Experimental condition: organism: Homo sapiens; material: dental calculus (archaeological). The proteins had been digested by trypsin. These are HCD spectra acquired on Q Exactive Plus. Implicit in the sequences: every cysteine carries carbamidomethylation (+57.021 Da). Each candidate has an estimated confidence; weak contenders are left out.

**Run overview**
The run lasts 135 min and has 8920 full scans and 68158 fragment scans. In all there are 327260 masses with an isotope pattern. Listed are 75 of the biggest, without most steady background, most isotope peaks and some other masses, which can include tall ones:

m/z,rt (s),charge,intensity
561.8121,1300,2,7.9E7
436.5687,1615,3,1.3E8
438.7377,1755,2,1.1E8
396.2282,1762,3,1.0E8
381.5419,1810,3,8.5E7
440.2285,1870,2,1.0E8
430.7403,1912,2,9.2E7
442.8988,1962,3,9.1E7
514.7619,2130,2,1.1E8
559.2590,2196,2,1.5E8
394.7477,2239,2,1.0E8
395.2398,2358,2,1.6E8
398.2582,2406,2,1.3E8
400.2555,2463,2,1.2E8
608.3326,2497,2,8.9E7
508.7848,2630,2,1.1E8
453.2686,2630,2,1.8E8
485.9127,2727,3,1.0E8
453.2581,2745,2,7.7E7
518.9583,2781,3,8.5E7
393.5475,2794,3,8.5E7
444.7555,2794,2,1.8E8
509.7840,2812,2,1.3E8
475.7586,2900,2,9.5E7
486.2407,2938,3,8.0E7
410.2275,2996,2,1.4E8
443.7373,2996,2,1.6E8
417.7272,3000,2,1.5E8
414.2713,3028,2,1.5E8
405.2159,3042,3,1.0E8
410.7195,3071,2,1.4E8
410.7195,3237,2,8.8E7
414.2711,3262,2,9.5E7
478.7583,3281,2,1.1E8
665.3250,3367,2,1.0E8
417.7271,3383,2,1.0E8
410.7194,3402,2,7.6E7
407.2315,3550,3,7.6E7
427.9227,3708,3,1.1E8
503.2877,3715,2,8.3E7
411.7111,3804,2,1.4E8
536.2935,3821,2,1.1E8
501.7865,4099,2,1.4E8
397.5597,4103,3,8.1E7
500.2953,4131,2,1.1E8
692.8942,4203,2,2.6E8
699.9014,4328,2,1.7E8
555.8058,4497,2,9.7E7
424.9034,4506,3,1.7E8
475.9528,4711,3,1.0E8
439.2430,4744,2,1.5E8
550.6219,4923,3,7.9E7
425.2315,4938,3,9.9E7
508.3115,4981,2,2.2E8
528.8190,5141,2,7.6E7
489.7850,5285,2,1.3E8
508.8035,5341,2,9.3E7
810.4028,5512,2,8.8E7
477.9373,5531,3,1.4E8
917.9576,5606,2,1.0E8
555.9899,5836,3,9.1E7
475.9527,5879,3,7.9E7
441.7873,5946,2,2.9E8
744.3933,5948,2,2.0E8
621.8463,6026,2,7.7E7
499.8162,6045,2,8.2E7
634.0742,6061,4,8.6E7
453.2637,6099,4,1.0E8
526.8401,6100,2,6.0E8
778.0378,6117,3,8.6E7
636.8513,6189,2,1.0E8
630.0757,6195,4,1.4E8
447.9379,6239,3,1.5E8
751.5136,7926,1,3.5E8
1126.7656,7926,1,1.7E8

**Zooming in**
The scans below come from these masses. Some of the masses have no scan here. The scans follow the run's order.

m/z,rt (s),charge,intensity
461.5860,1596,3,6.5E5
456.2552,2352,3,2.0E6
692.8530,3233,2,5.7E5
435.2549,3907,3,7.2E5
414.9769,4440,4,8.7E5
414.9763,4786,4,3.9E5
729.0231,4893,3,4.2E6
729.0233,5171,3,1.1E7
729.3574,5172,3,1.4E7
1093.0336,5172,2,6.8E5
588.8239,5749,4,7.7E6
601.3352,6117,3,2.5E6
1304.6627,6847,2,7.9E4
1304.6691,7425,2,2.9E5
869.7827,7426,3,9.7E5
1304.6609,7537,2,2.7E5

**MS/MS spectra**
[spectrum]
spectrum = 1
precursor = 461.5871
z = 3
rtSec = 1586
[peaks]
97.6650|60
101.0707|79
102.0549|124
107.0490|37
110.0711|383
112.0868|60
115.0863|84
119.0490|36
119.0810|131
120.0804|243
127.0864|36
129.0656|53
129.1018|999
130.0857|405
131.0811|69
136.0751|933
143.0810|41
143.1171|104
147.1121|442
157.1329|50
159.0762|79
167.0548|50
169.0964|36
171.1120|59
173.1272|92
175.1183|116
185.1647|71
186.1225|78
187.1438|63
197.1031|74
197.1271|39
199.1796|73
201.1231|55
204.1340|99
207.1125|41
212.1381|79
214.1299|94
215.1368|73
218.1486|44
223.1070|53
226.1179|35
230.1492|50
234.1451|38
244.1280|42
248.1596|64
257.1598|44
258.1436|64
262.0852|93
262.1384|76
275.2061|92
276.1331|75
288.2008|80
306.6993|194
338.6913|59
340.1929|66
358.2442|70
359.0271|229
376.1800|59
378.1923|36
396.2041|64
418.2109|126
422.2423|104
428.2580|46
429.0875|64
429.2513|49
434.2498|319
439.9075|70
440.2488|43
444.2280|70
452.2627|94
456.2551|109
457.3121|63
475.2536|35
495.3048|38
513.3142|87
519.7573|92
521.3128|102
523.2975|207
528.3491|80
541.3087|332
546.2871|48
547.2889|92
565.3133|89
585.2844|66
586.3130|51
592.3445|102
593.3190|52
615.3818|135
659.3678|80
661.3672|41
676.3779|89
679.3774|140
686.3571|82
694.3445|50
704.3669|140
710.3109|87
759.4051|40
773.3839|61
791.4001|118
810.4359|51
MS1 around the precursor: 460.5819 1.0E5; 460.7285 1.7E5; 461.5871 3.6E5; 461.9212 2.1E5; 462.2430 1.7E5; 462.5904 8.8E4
Interpretation: EIRAAYSAVM[Oxidation]KK
Certainty: 0.99
Annotation: 147.1121: y1 | 275.2061: y2 | 422.2423: y3 | 521.3128: y4 | 592.3445: y5 | 679.3774: y6 | 340.1929: y6²⁺ | 541.3087: b5 | 704.3669: b6 | 791.4001: b7 | 396.2041: b7²⁺ | 129.1018: y1-H2O | 130.0857: y1-NH3 | 358.2442: y3-CH4SO | 457.3121: y4-CH4SO | 528.3491: y5-CH4SO | 615.3818: y6-CH4SO | 661.3672: y6-H2O | 452.2627: b4-H2O | 523.2975: b5-H2O | 686.3571: b6-H2O | 773.3839: b7-H2O | 102.0549: a1 | 215.1368: a2 | 513.3142: a5 | 676.3779: a6 | 440.2488: prec-CH4SO³⁺ | 258.1436: int. SAV | 112.0868: Imm-R-NH3 | 136.0751: Imm-Y

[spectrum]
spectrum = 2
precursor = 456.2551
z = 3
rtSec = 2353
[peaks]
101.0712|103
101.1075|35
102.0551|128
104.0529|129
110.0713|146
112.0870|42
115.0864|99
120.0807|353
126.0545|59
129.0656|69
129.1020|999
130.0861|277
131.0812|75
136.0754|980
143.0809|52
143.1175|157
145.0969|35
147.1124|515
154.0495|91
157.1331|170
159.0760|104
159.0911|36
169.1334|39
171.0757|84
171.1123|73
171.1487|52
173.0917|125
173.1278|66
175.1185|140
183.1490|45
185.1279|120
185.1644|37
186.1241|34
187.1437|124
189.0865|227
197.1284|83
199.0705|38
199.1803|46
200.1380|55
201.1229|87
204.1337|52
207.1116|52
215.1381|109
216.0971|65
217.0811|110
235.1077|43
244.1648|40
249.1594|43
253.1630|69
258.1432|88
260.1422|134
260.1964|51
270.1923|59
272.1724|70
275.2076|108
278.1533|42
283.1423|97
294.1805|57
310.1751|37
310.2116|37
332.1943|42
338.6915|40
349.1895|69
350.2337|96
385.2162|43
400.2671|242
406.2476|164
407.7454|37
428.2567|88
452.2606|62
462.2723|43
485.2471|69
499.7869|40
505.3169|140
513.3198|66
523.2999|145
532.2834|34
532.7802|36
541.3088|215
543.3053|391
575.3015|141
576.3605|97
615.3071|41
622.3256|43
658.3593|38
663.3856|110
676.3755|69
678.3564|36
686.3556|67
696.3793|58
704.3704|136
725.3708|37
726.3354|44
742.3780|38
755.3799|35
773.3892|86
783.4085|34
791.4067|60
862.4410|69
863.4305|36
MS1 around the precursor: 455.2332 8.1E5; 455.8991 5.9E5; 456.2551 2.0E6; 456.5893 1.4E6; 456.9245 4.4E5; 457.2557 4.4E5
Compared with scan 1, the neutral mass is about 16.00 Da lighter. Recurring here: scan 1's b5, b6, b7, y1 and y2. Moved by the same mass, divided by the ion's charge: that scan's y3 to 406.2476, y4 to 505.3169, y5 to 576.3605, y6 to 663.3856, y6²⁺ to 332.1943.
Interpretation: EIRAAYSAVMKK
Certainty: 0.99
Annotation: 147.1124: y1 | 275.2076: y2 | 406.2476: y3 | 505.3169: y4 | 253.1630: y4²⁺ | 576.3605: y5 | 663.3856: y6 | 332.1943: y6²⁺ | 541.3088: b5 | 704.3704: b6 | 791.4067: b7 | 862.4410: b8 | 129.1020: y1-H2O | 130.0861: y1-NH3 | 452.2606: b4-H2O | 523.2999: b5-H2O | 686.3556: b6-H2O | 773.3892: b7-H2O | 102.0551: a1 | 215.1381: a2 | 676.3755: a6 | 258.1432: int. SAV | 101.1075: Imm-K | 104.0529: Imm-M | 112.0870: Imm-R-NH3 | 136.0754: Imm-Y

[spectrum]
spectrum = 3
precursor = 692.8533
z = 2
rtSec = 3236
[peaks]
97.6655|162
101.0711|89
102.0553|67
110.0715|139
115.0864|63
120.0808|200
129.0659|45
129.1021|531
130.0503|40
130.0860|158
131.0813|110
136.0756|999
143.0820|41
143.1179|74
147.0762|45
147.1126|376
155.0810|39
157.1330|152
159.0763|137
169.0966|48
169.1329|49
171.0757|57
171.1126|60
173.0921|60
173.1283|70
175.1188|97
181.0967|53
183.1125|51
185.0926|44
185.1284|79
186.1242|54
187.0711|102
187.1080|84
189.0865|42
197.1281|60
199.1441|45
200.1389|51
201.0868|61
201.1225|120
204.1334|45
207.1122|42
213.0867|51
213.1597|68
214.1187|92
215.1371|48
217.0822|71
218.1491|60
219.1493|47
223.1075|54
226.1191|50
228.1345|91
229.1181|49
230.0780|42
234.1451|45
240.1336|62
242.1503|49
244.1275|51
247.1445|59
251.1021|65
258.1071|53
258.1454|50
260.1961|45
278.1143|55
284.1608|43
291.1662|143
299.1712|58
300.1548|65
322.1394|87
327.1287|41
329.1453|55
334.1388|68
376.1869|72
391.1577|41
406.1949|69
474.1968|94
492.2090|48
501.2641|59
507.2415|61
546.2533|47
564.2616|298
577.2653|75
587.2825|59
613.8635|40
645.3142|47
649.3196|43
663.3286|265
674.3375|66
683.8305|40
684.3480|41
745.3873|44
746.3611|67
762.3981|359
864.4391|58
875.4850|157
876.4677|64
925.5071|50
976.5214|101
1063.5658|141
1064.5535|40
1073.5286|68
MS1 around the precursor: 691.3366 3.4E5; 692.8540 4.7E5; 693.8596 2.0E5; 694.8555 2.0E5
Interpretation: SAYSTIVVGTDGSK
Certainty: 0.99
Annotation: 147.1126: y1 | 234.1451: y2 | 291.1662: y3 | 406.1949: y4 | 507.2415: y5 | 564.2616: y6 | 663.3286: y7 | 762.3981: y8 | 875.4850: y9 | 976.5214: y10 | 1063.5658: y11 | 159.0763: b2 | 322.1394: b3 | 129.1021: y1-H2O | 130.0860: y1-NH3 | 546.2533: y6-H2O | 645.3142: y7-H2O | 391.1577: b4-H2O | 492.2090: b5-H2O | 131.0813: a2 | 171.0757: int. ST-H2O | 189.0865: int. ST | 197.1281: int. TI-H2O | 199.1441: int. VV | 213.1597: int. IV | 215.1371: int. TI | 217.0822: int. TD | 223.1075: int. YS-CO | 240.1336: int. VGT-H2O | 251.1021: int. YS | 258.1454: int. VGT | 136.0756: Imm-Y

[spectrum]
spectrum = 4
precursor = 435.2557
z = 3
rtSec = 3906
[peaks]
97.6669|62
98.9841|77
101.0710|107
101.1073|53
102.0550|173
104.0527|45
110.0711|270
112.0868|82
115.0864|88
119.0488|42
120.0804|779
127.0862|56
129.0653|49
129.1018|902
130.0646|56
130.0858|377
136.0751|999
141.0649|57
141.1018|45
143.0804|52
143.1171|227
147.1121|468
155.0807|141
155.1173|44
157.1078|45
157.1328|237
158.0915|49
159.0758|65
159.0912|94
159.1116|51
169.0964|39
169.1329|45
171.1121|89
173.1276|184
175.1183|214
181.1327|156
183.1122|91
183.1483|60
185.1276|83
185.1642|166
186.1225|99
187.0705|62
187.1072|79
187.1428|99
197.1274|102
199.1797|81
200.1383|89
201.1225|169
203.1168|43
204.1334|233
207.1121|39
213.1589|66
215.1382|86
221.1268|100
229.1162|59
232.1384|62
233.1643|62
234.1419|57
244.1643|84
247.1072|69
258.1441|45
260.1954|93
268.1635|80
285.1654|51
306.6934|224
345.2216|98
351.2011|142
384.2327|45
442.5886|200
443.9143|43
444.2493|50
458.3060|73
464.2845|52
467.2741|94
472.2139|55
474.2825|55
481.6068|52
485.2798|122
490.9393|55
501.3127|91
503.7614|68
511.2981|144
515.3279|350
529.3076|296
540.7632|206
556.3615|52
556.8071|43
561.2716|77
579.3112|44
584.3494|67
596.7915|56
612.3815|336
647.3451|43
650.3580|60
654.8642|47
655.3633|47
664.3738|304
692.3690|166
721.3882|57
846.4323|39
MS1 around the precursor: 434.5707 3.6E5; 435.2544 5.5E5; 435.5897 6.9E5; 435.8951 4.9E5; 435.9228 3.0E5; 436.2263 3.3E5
Interpretation: RIATSYPGLLGR
Certainty: 0.90
Annotation: 175.1183: y1 | 232.1384: y2 | 345.2216: y3 | 458.3060: y4 | 515.3279: y5 | 612.3815: y6 | 306.6934: y6²⁺ | 529.3076: b5 | 692.3690: b6 | 846.4323: b8 | 157.1078: y1-H2O | 158.0915: y1-NH3 | 127.0862: b2-NH3²⁺ | 511.2981: b5-H2O | 556.8071: b11-NH3²⁺ | 501.3127: a5 | 664.3738: a6 | 268.1635: int. PGL | 112.0868: Imm-R-NH3 | 136.0751: Imm-Y

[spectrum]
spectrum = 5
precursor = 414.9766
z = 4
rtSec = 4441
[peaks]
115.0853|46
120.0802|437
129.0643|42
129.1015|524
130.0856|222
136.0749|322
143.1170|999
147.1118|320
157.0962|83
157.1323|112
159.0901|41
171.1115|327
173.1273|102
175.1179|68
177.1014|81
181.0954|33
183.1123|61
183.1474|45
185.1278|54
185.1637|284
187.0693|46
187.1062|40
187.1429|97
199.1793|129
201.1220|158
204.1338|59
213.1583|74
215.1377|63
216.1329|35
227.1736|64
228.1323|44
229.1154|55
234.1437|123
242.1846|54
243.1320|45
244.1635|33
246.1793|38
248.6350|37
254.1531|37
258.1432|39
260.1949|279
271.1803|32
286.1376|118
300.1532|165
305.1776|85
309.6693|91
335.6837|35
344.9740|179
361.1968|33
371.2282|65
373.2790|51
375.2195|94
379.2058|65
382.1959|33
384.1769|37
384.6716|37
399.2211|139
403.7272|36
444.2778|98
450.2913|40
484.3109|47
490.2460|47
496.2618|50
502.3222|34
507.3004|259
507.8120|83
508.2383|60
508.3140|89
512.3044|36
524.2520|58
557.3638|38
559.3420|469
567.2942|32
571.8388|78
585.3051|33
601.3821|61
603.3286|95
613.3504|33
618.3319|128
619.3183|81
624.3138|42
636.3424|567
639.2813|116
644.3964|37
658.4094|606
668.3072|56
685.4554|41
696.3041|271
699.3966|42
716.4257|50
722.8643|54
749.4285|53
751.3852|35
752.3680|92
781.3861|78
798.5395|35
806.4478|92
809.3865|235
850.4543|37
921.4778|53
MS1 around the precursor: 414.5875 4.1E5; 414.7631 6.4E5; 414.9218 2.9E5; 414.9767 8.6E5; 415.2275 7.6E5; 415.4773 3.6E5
Interpretation: VLGRFYDGIEFRGK
Certainty: 0.99
Annotation: 147.1118: y1 | 204.1338: y2 | 507.3004: y4 | 254.1531: y4²⁺ | 636.3424: y5 | 749.4285: y6 | 375.2195: y6²⁺ | 806.4478: y7 | 403.7272: y7²⁺ | 921.4778: y8 | 722.8643: y12²⁺ | 213.1583: b2 | 129.1015: y1-H2O | 130.0856: y1-NH3 | 187.1062: y2-NH3 | 618.3319: y5-H2O | 619.3183: y5-NH3 | 309.6693: y5-H2O²⁺ | 185.1637: a2 | 242.1846: a3 | 286.1376: int. DGI | 300.1532: int. GIE | 361.1968: int. GRF | 120.0802: Imm-F | 136.0749: Imm-Y

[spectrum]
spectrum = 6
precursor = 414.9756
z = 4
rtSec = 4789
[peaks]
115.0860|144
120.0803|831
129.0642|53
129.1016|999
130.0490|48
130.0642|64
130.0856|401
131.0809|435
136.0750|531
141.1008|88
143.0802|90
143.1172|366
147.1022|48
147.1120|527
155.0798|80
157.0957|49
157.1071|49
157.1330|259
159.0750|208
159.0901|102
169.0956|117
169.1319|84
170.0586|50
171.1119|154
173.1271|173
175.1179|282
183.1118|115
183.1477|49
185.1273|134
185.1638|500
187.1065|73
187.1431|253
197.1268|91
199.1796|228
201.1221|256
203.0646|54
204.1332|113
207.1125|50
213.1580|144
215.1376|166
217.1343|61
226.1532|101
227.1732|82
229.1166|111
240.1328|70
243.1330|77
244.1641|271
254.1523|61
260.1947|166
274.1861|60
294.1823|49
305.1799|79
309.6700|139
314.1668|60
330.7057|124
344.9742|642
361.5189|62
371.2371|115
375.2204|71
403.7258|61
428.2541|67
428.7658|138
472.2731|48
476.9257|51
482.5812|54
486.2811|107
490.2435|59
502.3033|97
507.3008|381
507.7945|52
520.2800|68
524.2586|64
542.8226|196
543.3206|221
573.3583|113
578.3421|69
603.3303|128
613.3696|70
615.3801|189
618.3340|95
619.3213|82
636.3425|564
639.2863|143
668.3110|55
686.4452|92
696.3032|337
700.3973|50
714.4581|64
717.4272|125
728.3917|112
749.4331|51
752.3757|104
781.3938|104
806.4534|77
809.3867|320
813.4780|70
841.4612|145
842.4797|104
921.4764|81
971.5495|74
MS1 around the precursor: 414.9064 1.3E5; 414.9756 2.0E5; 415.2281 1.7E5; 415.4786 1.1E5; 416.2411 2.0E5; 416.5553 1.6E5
Same precursor as scan 5, but 6 min later. The peaks in common include that scan's y4, y4²⁺, y5, y6, y6²⁺, y7, y7²⁺ and y8.
Interpretation: VLGRFYDGIEFRGK
Certainty: 0.99
Annotation: 147.1120: y1 | 204.1332: y2 | 507.3008: y4 | 254.1523: y4²⁺ | 636.3425: y5 | 749.4331: y6 | 375.2204: y6²⁺ | 806.4534: y7 | 403.7258: y7²⁺ | 921.4764: y8 | 213.1580: b2 | 573.3583: b5 | 129.1016: y1-H2O | 130.0856: y1-NH3 | 187.1065: y2-NH3 | 618.3340: y5-H2O | 619.3213: y5-NH3 | 309.6700: y5-H2O²⁺ | 185.1638: a2 | 524.2586: int. GRFY | 120.0803: Imm-F | 136.0750: Imm-Y

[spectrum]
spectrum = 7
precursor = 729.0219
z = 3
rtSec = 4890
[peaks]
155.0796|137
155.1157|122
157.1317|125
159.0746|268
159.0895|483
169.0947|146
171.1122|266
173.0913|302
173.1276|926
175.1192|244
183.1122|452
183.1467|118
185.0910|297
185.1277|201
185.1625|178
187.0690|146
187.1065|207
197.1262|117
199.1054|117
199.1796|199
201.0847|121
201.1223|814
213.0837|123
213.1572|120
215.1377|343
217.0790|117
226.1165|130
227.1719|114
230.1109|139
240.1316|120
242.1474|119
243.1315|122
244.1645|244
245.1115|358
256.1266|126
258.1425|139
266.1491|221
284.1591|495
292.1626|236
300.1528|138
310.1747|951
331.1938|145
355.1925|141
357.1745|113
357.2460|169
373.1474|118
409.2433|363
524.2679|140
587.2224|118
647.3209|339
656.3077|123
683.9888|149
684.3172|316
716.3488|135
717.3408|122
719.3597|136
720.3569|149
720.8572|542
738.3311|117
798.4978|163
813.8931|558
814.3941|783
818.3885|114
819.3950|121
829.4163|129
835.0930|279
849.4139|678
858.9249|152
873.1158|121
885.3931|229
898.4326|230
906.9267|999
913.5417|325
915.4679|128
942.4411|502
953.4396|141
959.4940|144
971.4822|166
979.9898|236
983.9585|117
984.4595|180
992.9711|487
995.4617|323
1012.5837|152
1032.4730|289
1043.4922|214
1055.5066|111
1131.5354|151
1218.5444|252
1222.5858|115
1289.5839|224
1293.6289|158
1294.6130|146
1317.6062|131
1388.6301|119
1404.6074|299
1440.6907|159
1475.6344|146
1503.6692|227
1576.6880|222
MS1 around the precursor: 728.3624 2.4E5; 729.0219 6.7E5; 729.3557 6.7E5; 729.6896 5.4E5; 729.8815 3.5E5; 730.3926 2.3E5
Interpretation: VTTAN[Deamidated]AWFAARPSGTEDVYK
Certainty: 0.99
Annotation: 310.1747: y2 | 409.2433: y3 | 524.2679: y4 | 995.4617: y9 | 1222.5858: y11 | 1293.6289: y12 | 647.3209: y12²⁺ | 1440.6907: y13 | 720.8572: y13²⁺ | 813.8931: y14²⁺ | 849.4139: y15²⁺ | 906.9267: y16²⁺ | 942.4411: y17²⁺ | 992.9711: y18²⁺ | 1043.4922: y19²⁺ | 201.1223: b2 | 716.3488: b14²⁺ | 292.1626: y2-H2O | 983.9585: y18-H2O²⁺ | 984.4595: y18-NH3²⁺ | 183.1122: b2-H2O | 284.1591: b3-H2O | 355.1925: b4-H2O | 173.1276: a2 | 155.0796: int. TA-H2O | 159.0746: int. GT | 173.0913: int. TA | 185.0910: int. PS | 187.0690: int. AN[Deamidated] | 373.1474: int. N[Deamidated]AW | 159.0895: Imm-W | 814.3941: y14²⁺ M+1

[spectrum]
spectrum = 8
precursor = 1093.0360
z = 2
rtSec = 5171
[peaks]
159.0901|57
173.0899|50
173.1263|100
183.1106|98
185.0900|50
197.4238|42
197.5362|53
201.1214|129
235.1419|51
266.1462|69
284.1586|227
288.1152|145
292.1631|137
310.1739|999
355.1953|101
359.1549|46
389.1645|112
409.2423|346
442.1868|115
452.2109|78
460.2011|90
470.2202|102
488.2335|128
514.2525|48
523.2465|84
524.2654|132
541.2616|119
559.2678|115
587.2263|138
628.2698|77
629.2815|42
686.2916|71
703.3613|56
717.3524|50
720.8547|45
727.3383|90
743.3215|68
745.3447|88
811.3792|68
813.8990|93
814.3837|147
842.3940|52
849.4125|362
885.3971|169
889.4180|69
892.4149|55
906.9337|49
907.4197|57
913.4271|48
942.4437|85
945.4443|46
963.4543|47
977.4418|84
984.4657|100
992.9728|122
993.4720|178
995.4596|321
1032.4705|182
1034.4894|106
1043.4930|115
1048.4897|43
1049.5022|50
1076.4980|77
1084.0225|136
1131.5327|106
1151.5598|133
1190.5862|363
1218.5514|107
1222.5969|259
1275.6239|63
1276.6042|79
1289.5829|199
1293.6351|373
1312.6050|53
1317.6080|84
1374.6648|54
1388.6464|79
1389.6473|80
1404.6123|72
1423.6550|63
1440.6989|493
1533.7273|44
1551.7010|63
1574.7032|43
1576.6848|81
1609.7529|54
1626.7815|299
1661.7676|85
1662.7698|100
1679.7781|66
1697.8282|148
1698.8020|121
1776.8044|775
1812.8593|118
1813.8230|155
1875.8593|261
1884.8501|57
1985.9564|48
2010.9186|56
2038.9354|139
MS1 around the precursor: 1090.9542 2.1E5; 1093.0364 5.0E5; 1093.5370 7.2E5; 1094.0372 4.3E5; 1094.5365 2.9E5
Same neutral mass as scan 7, at another charge, but 5 min later. Recurring here: that scan's y13, y13²⁺, y14²⁺, y15²⁺, y16²⁺, y17²⁺, y18²⁺ and y19²⁺.
Interpretation: VTTAN[Deamidated]AWFAARPSGTEDVYK
Certainty: 0.99
Annotation: 310.1739: y2 | 409.2423: y3 | 524.2654: y4 | 811.3792: y7 | 995.4596: y9 | 1151.5598: y10 | 1222.5969: y11 | 1293.6351: y12 | 1440.6989: y13 | 720.8547: y13²⁺ | 1626.7815: y14 | 813.8990: y14²⁺ | 1697.8282: y15 | 849.4125: y15²⁺ | 1812.8593: y16 | 906.9337: y16²⁺ | 942.4437: y17²⁺ | 992.9728: y18²⁺ | 1043.4930: y19²⁺ | 201.1214: b2 | 488.2335: b5 | 559.2678: b6 | 745.3447: b7 | 892.4149: b8 | 963.4543: b9 | 1034.4894: b10 | 1190.5862: b11 | 1374.6648: b13 | 1661.7676: b16 | 1776.8044: b17 | 1875.8593: b18 | 2038.9354: b19 | 292.1631: y2-H2O | 977.4418: y9-H2O | 1275.6239: y12-H2O | 1276.6042: y12-NH3 | 1609.7529: y14-NH3 | 984.4657: y18-NH3²⁺ | 183.1106: b2-H2O | 284.1586: b3-H2O | 355.1953: b4-H2O | 470.2202: b5-H2O | 541.2616: b6-H2O | 727.3383: b7-H2O | 945.4443: b9-H2O | 173.1263: a2 | 717.3524: a7 | 1084.0225: prec-H2O²⁺ | 173.0899: int. TA | 185.0900: int. PS | 288.1152: int. TAN[Deamidated] | 359.1549: int. TAN[Deamidated]A | 389.1645: int. TTAN[Deamidated] | 587.2263: int. PSGTED | 159.0901: Imm-W | 993.4720: y18²⁺ M+1 | 1662.7698: b16 M+1

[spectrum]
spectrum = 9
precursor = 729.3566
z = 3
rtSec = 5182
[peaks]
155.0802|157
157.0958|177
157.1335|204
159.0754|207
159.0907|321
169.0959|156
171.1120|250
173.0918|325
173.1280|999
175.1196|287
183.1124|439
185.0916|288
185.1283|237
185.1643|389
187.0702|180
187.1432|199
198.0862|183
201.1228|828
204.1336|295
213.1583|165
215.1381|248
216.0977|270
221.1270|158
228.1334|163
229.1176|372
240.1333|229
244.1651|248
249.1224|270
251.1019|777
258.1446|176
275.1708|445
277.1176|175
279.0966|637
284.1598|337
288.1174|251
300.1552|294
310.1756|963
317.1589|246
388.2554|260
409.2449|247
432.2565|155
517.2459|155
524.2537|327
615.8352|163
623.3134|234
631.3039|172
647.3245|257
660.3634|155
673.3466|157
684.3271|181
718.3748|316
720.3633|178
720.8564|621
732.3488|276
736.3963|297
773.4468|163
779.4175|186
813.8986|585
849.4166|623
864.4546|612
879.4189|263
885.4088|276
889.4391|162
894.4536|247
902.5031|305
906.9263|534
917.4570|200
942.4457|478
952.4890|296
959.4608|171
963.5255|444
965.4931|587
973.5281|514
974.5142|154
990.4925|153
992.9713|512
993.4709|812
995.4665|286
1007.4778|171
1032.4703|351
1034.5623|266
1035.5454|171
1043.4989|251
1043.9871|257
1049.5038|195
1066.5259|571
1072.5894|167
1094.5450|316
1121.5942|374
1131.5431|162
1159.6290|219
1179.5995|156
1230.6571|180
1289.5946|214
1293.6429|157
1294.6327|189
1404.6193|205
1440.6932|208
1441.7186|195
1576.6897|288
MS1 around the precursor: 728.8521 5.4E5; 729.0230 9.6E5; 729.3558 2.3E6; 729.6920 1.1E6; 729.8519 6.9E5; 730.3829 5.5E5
Interpretation: VTTAN[Deamidated]AWFAARPSGTEDVYK as its M+1 isotope
Certainty: 0.90
Annotation: 310.1756: y2 | 409.2449: y3 | 995.4665: y9 | 1293.6429: y12 | 647.3245: y12²⁺ | 720.8564: y13²⁺ | 813.8986: y14²⁺ | 849.4166: y15²⁺ | 906.9263: y16²⁺ | 942.4457: y17²⁺ | 992.9713: y18²⁺ | 1043.4989: y19²⁺ | 201.1228: b2 | 183.1124: b2-H2O | 284.1598: b3-H2O | 173.1280: a2 | 288.1174: int. TAN[Deamidated] | 159.0907: Imm-W | 993.4709: y18²⁺ M+1

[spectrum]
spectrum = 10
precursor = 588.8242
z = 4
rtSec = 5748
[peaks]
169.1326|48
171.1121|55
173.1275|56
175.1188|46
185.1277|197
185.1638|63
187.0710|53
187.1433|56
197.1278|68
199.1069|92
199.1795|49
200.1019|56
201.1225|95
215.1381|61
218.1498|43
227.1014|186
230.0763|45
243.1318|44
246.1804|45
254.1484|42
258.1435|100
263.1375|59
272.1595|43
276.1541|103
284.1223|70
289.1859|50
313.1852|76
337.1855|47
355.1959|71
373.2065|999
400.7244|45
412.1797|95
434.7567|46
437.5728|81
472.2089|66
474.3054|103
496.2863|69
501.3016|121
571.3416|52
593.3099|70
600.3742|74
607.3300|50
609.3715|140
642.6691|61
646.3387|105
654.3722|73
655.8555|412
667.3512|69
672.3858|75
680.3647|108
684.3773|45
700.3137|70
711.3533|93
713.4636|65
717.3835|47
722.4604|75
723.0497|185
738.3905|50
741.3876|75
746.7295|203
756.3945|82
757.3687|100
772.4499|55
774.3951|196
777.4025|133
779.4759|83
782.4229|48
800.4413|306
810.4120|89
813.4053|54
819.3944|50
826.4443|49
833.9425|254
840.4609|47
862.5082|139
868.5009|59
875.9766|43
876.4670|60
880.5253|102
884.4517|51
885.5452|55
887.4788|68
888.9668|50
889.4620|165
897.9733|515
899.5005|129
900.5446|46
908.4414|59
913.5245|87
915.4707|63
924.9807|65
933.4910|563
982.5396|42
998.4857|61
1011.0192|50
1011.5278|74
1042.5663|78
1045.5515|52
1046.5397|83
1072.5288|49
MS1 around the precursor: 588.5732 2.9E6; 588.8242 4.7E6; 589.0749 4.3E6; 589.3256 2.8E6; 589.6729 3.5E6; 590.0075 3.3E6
Interpretation: LMRGLTQLEPGEQWLVKPEK
Certainty: 0.99
Annotation: 276.1541: y2 | 373.2065: y3 | 501.3016: y4 | 600.3742: y5 | 607.3300: y10²⁺ | 655.8555: y11²⁺ | 437.5728: y11³⁺ | 571.3416: b5 | 672.3858: b6 | 800.4413: b7 | 400.7244: b7²⁺ | 913.5245: b8 | 1042.5663: b9 | 258.1435: y2-H2O | 355.1959: y3-H2O | 654.3722: b6-H2O | 772.4499: a7 | 254.1484: int. GLT-H2O | 272.1595: int. GLT | 284.1223: int. EPG | 412.1797: int. PGEQ

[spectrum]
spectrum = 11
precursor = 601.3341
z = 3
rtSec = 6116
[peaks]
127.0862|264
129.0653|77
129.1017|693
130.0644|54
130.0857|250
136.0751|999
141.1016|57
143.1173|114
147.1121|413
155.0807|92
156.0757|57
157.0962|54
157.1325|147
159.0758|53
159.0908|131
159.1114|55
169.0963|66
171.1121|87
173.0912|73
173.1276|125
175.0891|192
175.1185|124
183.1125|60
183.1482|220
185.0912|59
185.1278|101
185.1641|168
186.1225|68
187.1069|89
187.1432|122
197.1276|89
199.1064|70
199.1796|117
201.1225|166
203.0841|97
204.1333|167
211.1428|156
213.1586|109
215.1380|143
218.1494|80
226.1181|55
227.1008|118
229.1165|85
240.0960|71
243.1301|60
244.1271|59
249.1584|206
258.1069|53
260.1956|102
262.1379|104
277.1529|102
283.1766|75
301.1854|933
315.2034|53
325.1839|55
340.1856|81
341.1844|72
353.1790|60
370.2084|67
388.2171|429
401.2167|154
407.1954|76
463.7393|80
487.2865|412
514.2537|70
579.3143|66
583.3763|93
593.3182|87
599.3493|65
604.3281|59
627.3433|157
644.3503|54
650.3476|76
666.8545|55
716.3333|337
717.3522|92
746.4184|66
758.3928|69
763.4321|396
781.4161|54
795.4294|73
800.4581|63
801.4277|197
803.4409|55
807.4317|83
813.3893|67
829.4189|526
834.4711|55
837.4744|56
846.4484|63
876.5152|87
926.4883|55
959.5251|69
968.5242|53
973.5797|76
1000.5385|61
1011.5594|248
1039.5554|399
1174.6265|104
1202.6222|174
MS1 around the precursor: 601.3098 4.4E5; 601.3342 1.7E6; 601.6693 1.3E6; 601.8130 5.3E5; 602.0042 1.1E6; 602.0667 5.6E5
Interpretation: AMLERDLPLYIVSPGK
Certainty: 0.99
Annotation: 147.1121: y1 | 204.1333: y2 | 301.1854: y3 | 388.2171: y4 | 487.2865: y5 | 763.4321: y7 | 876.5152: y8 | 800.4581: y14²⁺ | 203.0841: b2 | 716.3333: b6 | 829.4189: b7 | 463.7393: b8²⁺ | 1039.5554: b9 | 1202.6222: b10 | 129.1017: y1-H2O | 130.0857: y1-NH3 | 186.1225: y2-H2O | 187.1069: y2-NH3 | 283.1766: y3-H2O | 370.2084: y4-H2O | 175.0891: a2 | 801.4277: a7 | 1011.5594: a9 | 1174.6265: a10 | 127.0862: int. PG-CO | 155.0807: int. PG | 157.0962: int. SP-CO | 183.1482: int. LP-CO | 185.0912: int. SP | 185.1641: int. IV-CO | 201.1225: int. DL-CO | 211.1428: int. LP | 213.1586: int. IV | 229.1165: int. DL | 249.1584: int. LY-CO | 277.1529: int. LY | 136.0751: Imm-Y

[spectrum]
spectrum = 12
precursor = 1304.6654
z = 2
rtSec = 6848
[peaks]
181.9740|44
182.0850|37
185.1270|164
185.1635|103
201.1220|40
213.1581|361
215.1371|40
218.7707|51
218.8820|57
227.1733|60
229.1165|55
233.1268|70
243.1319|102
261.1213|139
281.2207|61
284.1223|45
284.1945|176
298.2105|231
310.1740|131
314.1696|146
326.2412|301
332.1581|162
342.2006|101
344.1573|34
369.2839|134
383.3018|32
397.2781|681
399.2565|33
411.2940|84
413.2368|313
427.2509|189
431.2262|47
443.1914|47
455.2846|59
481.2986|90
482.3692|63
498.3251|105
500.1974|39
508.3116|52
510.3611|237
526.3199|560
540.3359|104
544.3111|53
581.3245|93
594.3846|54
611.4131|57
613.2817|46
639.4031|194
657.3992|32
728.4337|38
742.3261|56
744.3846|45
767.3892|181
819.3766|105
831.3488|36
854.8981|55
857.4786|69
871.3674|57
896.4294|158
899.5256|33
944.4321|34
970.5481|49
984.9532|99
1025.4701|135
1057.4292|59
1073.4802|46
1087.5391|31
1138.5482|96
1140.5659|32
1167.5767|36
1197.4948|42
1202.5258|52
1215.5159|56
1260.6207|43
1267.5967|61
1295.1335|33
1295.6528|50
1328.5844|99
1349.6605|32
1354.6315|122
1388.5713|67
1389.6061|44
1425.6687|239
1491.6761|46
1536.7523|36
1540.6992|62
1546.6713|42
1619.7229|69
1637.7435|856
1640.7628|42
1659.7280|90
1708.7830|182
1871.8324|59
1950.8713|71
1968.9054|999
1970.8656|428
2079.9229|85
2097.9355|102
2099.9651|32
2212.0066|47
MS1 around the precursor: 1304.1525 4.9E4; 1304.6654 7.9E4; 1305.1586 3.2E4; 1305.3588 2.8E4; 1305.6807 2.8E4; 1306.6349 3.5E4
Interpretation: VIIALEPYAPDASELEEGESAIYK as its M+1 isotope
Certainty: 0.99
Annotation: 310.1740: y2 | 581.3245: y5 | 767.3892: y7 | 896.4294: y8 | 1025.4701: y9 | 1138.5482: y10 | 1267.5967: y11 | 1354.6315: y12 | 1425.6687: y13 | 1540.6992: y14 | 1637.7435: y15 | 819.3766: y15²⁺ | 1708.7830: y16 | 854.8981: y16²⁺ | 1871.8324: y17 | 1968.9054: y18 | 984.9532: y18²⁺ | 2097.9355: y19 | 213.1581: b2 | 326.2412: b3 | 397.2781: b4 | 510.3611: b5 | 639.4031: b6 | 899.5256: b8 | 970.5481: b9 | 1619.7229: y15-H2O | 1950.8713: y18-H2O | 2079.9229: y19-H2O | 185.1635: a2 | 369.2839: a4 | 482.3692: a5 | 611.4131: a6 | 1295.1335: prec-H2O²⁺ | 185.1270: int. IA | 215.1371: int. LE-CO | 227.1733: int. II | 233.1268: int. PY-CO | 243.1319: int. LE | 261.1213: int. PY | 284.1223: int. APD | 298.2105: int. IIA | 314.1696: int. ALE | 332.1581: int. PYA | 411.2940: int. IIAL | 427.2509: int. IALE | 500.1974: int. PDASE | 613.2817: int. PDASEL

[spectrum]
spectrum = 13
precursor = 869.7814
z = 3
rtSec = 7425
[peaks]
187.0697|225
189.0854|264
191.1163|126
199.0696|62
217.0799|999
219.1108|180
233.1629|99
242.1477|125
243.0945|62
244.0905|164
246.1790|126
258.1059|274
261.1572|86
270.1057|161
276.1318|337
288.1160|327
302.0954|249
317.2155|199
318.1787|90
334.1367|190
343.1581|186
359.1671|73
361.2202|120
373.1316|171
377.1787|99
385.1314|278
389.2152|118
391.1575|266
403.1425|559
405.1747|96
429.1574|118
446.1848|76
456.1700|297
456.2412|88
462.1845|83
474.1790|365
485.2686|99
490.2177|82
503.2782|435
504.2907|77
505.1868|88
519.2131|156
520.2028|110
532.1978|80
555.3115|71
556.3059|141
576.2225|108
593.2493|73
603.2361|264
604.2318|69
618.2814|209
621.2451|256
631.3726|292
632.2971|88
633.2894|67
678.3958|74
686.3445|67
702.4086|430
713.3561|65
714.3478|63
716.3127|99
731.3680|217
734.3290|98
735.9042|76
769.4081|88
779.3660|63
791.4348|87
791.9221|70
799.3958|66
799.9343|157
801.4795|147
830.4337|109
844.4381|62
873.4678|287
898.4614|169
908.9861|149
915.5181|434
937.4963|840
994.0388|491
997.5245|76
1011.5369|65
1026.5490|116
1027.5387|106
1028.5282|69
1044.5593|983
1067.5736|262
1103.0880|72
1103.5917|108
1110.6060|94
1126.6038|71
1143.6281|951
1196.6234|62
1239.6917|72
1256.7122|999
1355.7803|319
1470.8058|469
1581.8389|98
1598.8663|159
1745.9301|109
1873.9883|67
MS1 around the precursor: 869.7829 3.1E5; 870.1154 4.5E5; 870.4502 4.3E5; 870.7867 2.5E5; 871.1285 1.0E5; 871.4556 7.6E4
Interpretation: TDADAFLGAFQDVLVENVAKGEAVK
Certainty: 0.99
Annotation: 246.1790: y2 | 317.2155: y3 | 503.2782: y5 | 631.3726: y6 | 702.4086: y7 | 801.4795: y8 | 915.5181: y9 | 1044.5593: y10 | 1143.6281: y11 | 1256.7122: y12 | 1355.7803: y13 | 678.3958: y13²⁺ | 1470.8058: y14 | 735.9042: y14²⁺ | 1598.8663: y15 | 799.9343: y15²⁺ | 1745.9301: y16 | 873.4678: y16²⁺ | 908.9861: y17²⁺ | 1873.9883: y18 | 937.4963: y18²⁺ | 994.0388: y19²⁺ | 1067.5736: y20²⁺ | 1103.0880: y21²⁺ | 217.0799: b2 | 288.1160: b3 | 403.1425: b4 | 474.1790: b5 | 621.2451: b6 | 734.3290: b7 | 485.2686: y5-H2O | 1026.5490: y10-H2O | 1027.5387: y10-NH3 | 1126.6038: y11-NH3 | 1239.6917: y12-NH3 | 1581.8389: y15-NH3 | 199.0696: b2-H2O | 270.1057: b3-H2O | 385.1314: b4-H2O | 456.1700: b5-H2O | 603.2361: b6-H2O | 716.3127: b7-H2O | 189.0854: a2 | 446.1848: a5 | 593.2493: a6 | 187.0697: int. DA | 191.1163: int. AF-CO | 219.1108: int. AF | 233.1629: int. FL-CO | 242.1477: int. LGA | 244.0905: int. QD | 258.1059: int. ADA | 261.1572: int. FL | 276.1318: int. FQ | 302.0954: int. DAD | 318.1787: int. FLG | 334.1367: int. DAF | 343.1581: int. QDV | 373.1316: int. DADA | 389.2152: int. AFLG | 391.1575: int. FQD | 405.1747: int. ADAF | 456.2412: int. QDVL | 1103.5917: y21²⁺ M+1

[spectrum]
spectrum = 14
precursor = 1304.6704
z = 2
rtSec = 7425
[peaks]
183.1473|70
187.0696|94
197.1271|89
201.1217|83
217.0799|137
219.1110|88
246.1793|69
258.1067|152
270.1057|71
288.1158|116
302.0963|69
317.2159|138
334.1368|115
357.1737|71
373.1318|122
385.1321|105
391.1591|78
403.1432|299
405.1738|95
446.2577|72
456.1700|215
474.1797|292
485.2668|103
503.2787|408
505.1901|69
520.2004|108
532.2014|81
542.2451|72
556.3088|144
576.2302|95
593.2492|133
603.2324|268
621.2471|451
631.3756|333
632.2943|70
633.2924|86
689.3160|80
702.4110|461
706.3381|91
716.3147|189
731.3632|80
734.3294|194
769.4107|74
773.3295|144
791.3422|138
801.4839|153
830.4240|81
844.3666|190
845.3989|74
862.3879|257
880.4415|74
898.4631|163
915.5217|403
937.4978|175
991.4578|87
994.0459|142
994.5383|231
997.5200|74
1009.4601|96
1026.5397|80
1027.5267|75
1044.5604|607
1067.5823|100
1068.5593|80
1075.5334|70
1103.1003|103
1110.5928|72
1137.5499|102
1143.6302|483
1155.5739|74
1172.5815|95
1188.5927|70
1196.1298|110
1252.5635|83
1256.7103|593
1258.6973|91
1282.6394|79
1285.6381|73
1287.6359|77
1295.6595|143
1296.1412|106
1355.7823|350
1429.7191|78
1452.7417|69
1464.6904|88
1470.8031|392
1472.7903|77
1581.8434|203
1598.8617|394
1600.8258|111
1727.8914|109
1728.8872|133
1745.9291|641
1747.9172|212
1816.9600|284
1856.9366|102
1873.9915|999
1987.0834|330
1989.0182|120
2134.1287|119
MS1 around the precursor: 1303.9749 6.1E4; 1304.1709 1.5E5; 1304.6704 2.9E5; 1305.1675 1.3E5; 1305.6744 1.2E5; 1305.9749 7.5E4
Interpretation: TDADAFLGAFQDVLVENVAKGEAVK as its M+1 isotope
Certainty: 0.99
Annotation: 246.1793: y2 | 317.2159: y3 | 446.2577: y4 | 503.2787: y5 | 631.3756: y6 | 702.4110: y7 | 801.4839: y8 | 915.5217: y9 | 1044.5604: y10 | 1143.6302: y11 | 1256.7103: y12 | 1355.7823: y13 | 1470.8031: y14 | 1598.8617: y15 | 1745.9291: y16 | 1816.9600: y17 | 1873.9915: y18 | 937.4978: y18²⁺ | 1987.0834: y19 | 994.0459: y19²⁺ | 2134.1287: y20 | 1067.5823: y20²⁺ | 1103.1003: y21²⁺ | 1196.1298: y23²⁺ | 217.0799: b2 | 288.1158: b3 | 403.1432: b4 | 474.1797: b5 | 621.2471: b6 | 734.3294: b7 | 791.3422: b8 | 862.3879: b9 | 1009.4601: b10 | 1464.6904: b14 | 485.2668: y5-H2O | 1026.5397: y10-H2O | 1027.5267: y10-NH3 | 1581.8434: y15-NH3 | 1728.8872: y16-NH3 | 270.1057: b3-H2O | 385.1321: b4-H2O | 456.1700: b5-H2O | 603.2324: b6-H2O | 716.3147: b7-H2O | 1137.5499: b22-NH3²⁺ | 1172.5815: b23-H2O²⁺ | 593.2492: a6 | 706.3381: a7 | 1295.6595: prec-NH3²⁺ | 187.0696: int. DA | 219.1110: int. AF | 258.1067: int. ADA | 302.0963: int. DAD | 334.1368: int. DAF | 357.1737: int. GEAV | 373.1318: int. DADA | 391.1591: int. FQD | 405.1738: int. ADAF

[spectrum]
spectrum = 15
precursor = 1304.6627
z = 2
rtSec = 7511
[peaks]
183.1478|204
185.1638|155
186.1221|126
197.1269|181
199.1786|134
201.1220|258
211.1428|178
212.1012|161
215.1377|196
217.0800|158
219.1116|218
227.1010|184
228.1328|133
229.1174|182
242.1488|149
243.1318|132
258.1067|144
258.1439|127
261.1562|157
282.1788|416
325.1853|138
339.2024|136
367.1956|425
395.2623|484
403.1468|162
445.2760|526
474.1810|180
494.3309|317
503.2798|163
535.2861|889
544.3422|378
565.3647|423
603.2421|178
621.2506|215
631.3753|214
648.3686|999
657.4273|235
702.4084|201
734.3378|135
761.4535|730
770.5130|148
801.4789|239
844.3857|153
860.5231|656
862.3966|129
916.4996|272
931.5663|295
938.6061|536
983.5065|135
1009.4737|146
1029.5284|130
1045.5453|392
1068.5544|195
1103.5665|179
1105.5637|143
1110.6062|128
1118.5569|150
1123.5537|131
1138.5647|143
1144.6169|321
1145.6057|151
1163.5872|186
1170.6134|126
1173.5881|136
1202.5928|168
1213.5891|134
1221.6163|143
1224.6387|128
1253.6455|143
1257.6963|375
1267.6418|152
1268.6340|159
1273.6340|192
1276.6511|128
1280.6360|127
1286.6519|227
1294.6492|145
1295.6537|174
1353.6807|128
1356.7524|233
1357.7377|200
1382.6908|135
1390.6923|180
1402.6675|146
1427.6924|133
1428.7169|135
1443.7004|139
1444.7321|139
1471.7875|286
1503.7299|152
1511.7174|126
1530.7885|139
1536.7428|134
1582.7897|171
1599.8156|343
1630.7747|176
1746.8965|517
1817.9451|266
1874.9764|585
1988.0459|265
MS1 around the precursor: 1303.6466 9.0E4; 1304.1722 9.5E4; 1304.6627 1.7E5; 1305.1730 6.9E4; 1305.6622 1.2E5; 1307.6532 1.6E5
Compared with scan 13, the neutral mass is about 0.99 Da heavier. The peaks in common include scan 13's b4, b5, b6, b7, y5, y6, y7 and y8. Shifted by that mass: that scan's y9 to 916.4996, y10 to 1045.5453, y11 to 1144.6169, y12 to 1257.6963, y13 to 1356.7524.
Interpretation: TDADAFLGAFQDVLVEN[Deamidated]VAKGEAVK
Certainty: 0.99
Annotation: 503.2798: y5 | 631.3753: y6 | 702.4084: y7 | 801.4789: y8 | 916.4996: y9 | 1045.5453: y10 | 1144.6169: y11 | 1257.6963: y12 | 1356.7524: y13 | 1471.7875: y14 | 1746.8965: y16 | 1817.9451: y17 | 1874.9764: y18 | 1988.0459: y19 | 1103.5665: y21²⁺ | 217.0800: b2 | 403.1468: b4 | 474.1810: b5 | 621.2506: b6 | 734.3378: b7 | 862.3966: b9 | 1009.4737: b10 | 603.2421: b6-H2O | 844.3857: b9-H2O | 1295.6537: prec-H2O²⁺ | 242.1488: int. LGA | 258.1067: int. ADA

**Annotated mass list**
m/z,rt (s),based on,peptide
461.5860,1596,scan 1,EIRAAYSAVM[Oxidation]KK
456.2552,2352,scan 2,EIRAAYSAVMKK
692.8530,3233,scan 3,SAYSTIVVGTDGSK
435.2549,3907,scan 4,RIATSYPGLLGR
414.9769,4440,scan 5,VLGRFYDGIEFRGK
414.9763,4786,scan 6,VLGRFYDGIEFRGK
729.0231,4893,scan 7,VTTAN[Deamidated]AWFAARPSGTEDVYK
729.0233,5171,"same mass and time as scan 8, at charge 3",VTTAN[Deamidated]AWFAARPSGTEDVYK
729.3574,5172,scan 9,VTTAN[Deamidated]AWFAARPSGTEDVYK as its M+1 isotope
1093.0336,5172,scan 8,VTTAN[Deamidated]AWFAARPSGTEDVYK
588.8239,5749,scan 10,LMRGLTQLEPGEQWLVKPEK
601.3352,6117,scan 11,AMLERDLPLYIVSPGK
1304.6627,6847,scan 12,VIIALEPYAPDASELEEGESAIYK as its M+1 isotope
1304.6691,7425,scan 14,TDADAFLGAFQDVLVENVAKGEAVK as its M+1 isotope
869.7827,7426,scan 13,TDADAFLGAFQDVLVENVAKGEAVK
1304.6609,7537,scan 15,TDADAFLGAFQDVLVEN[Deamidated]VAKGEAVK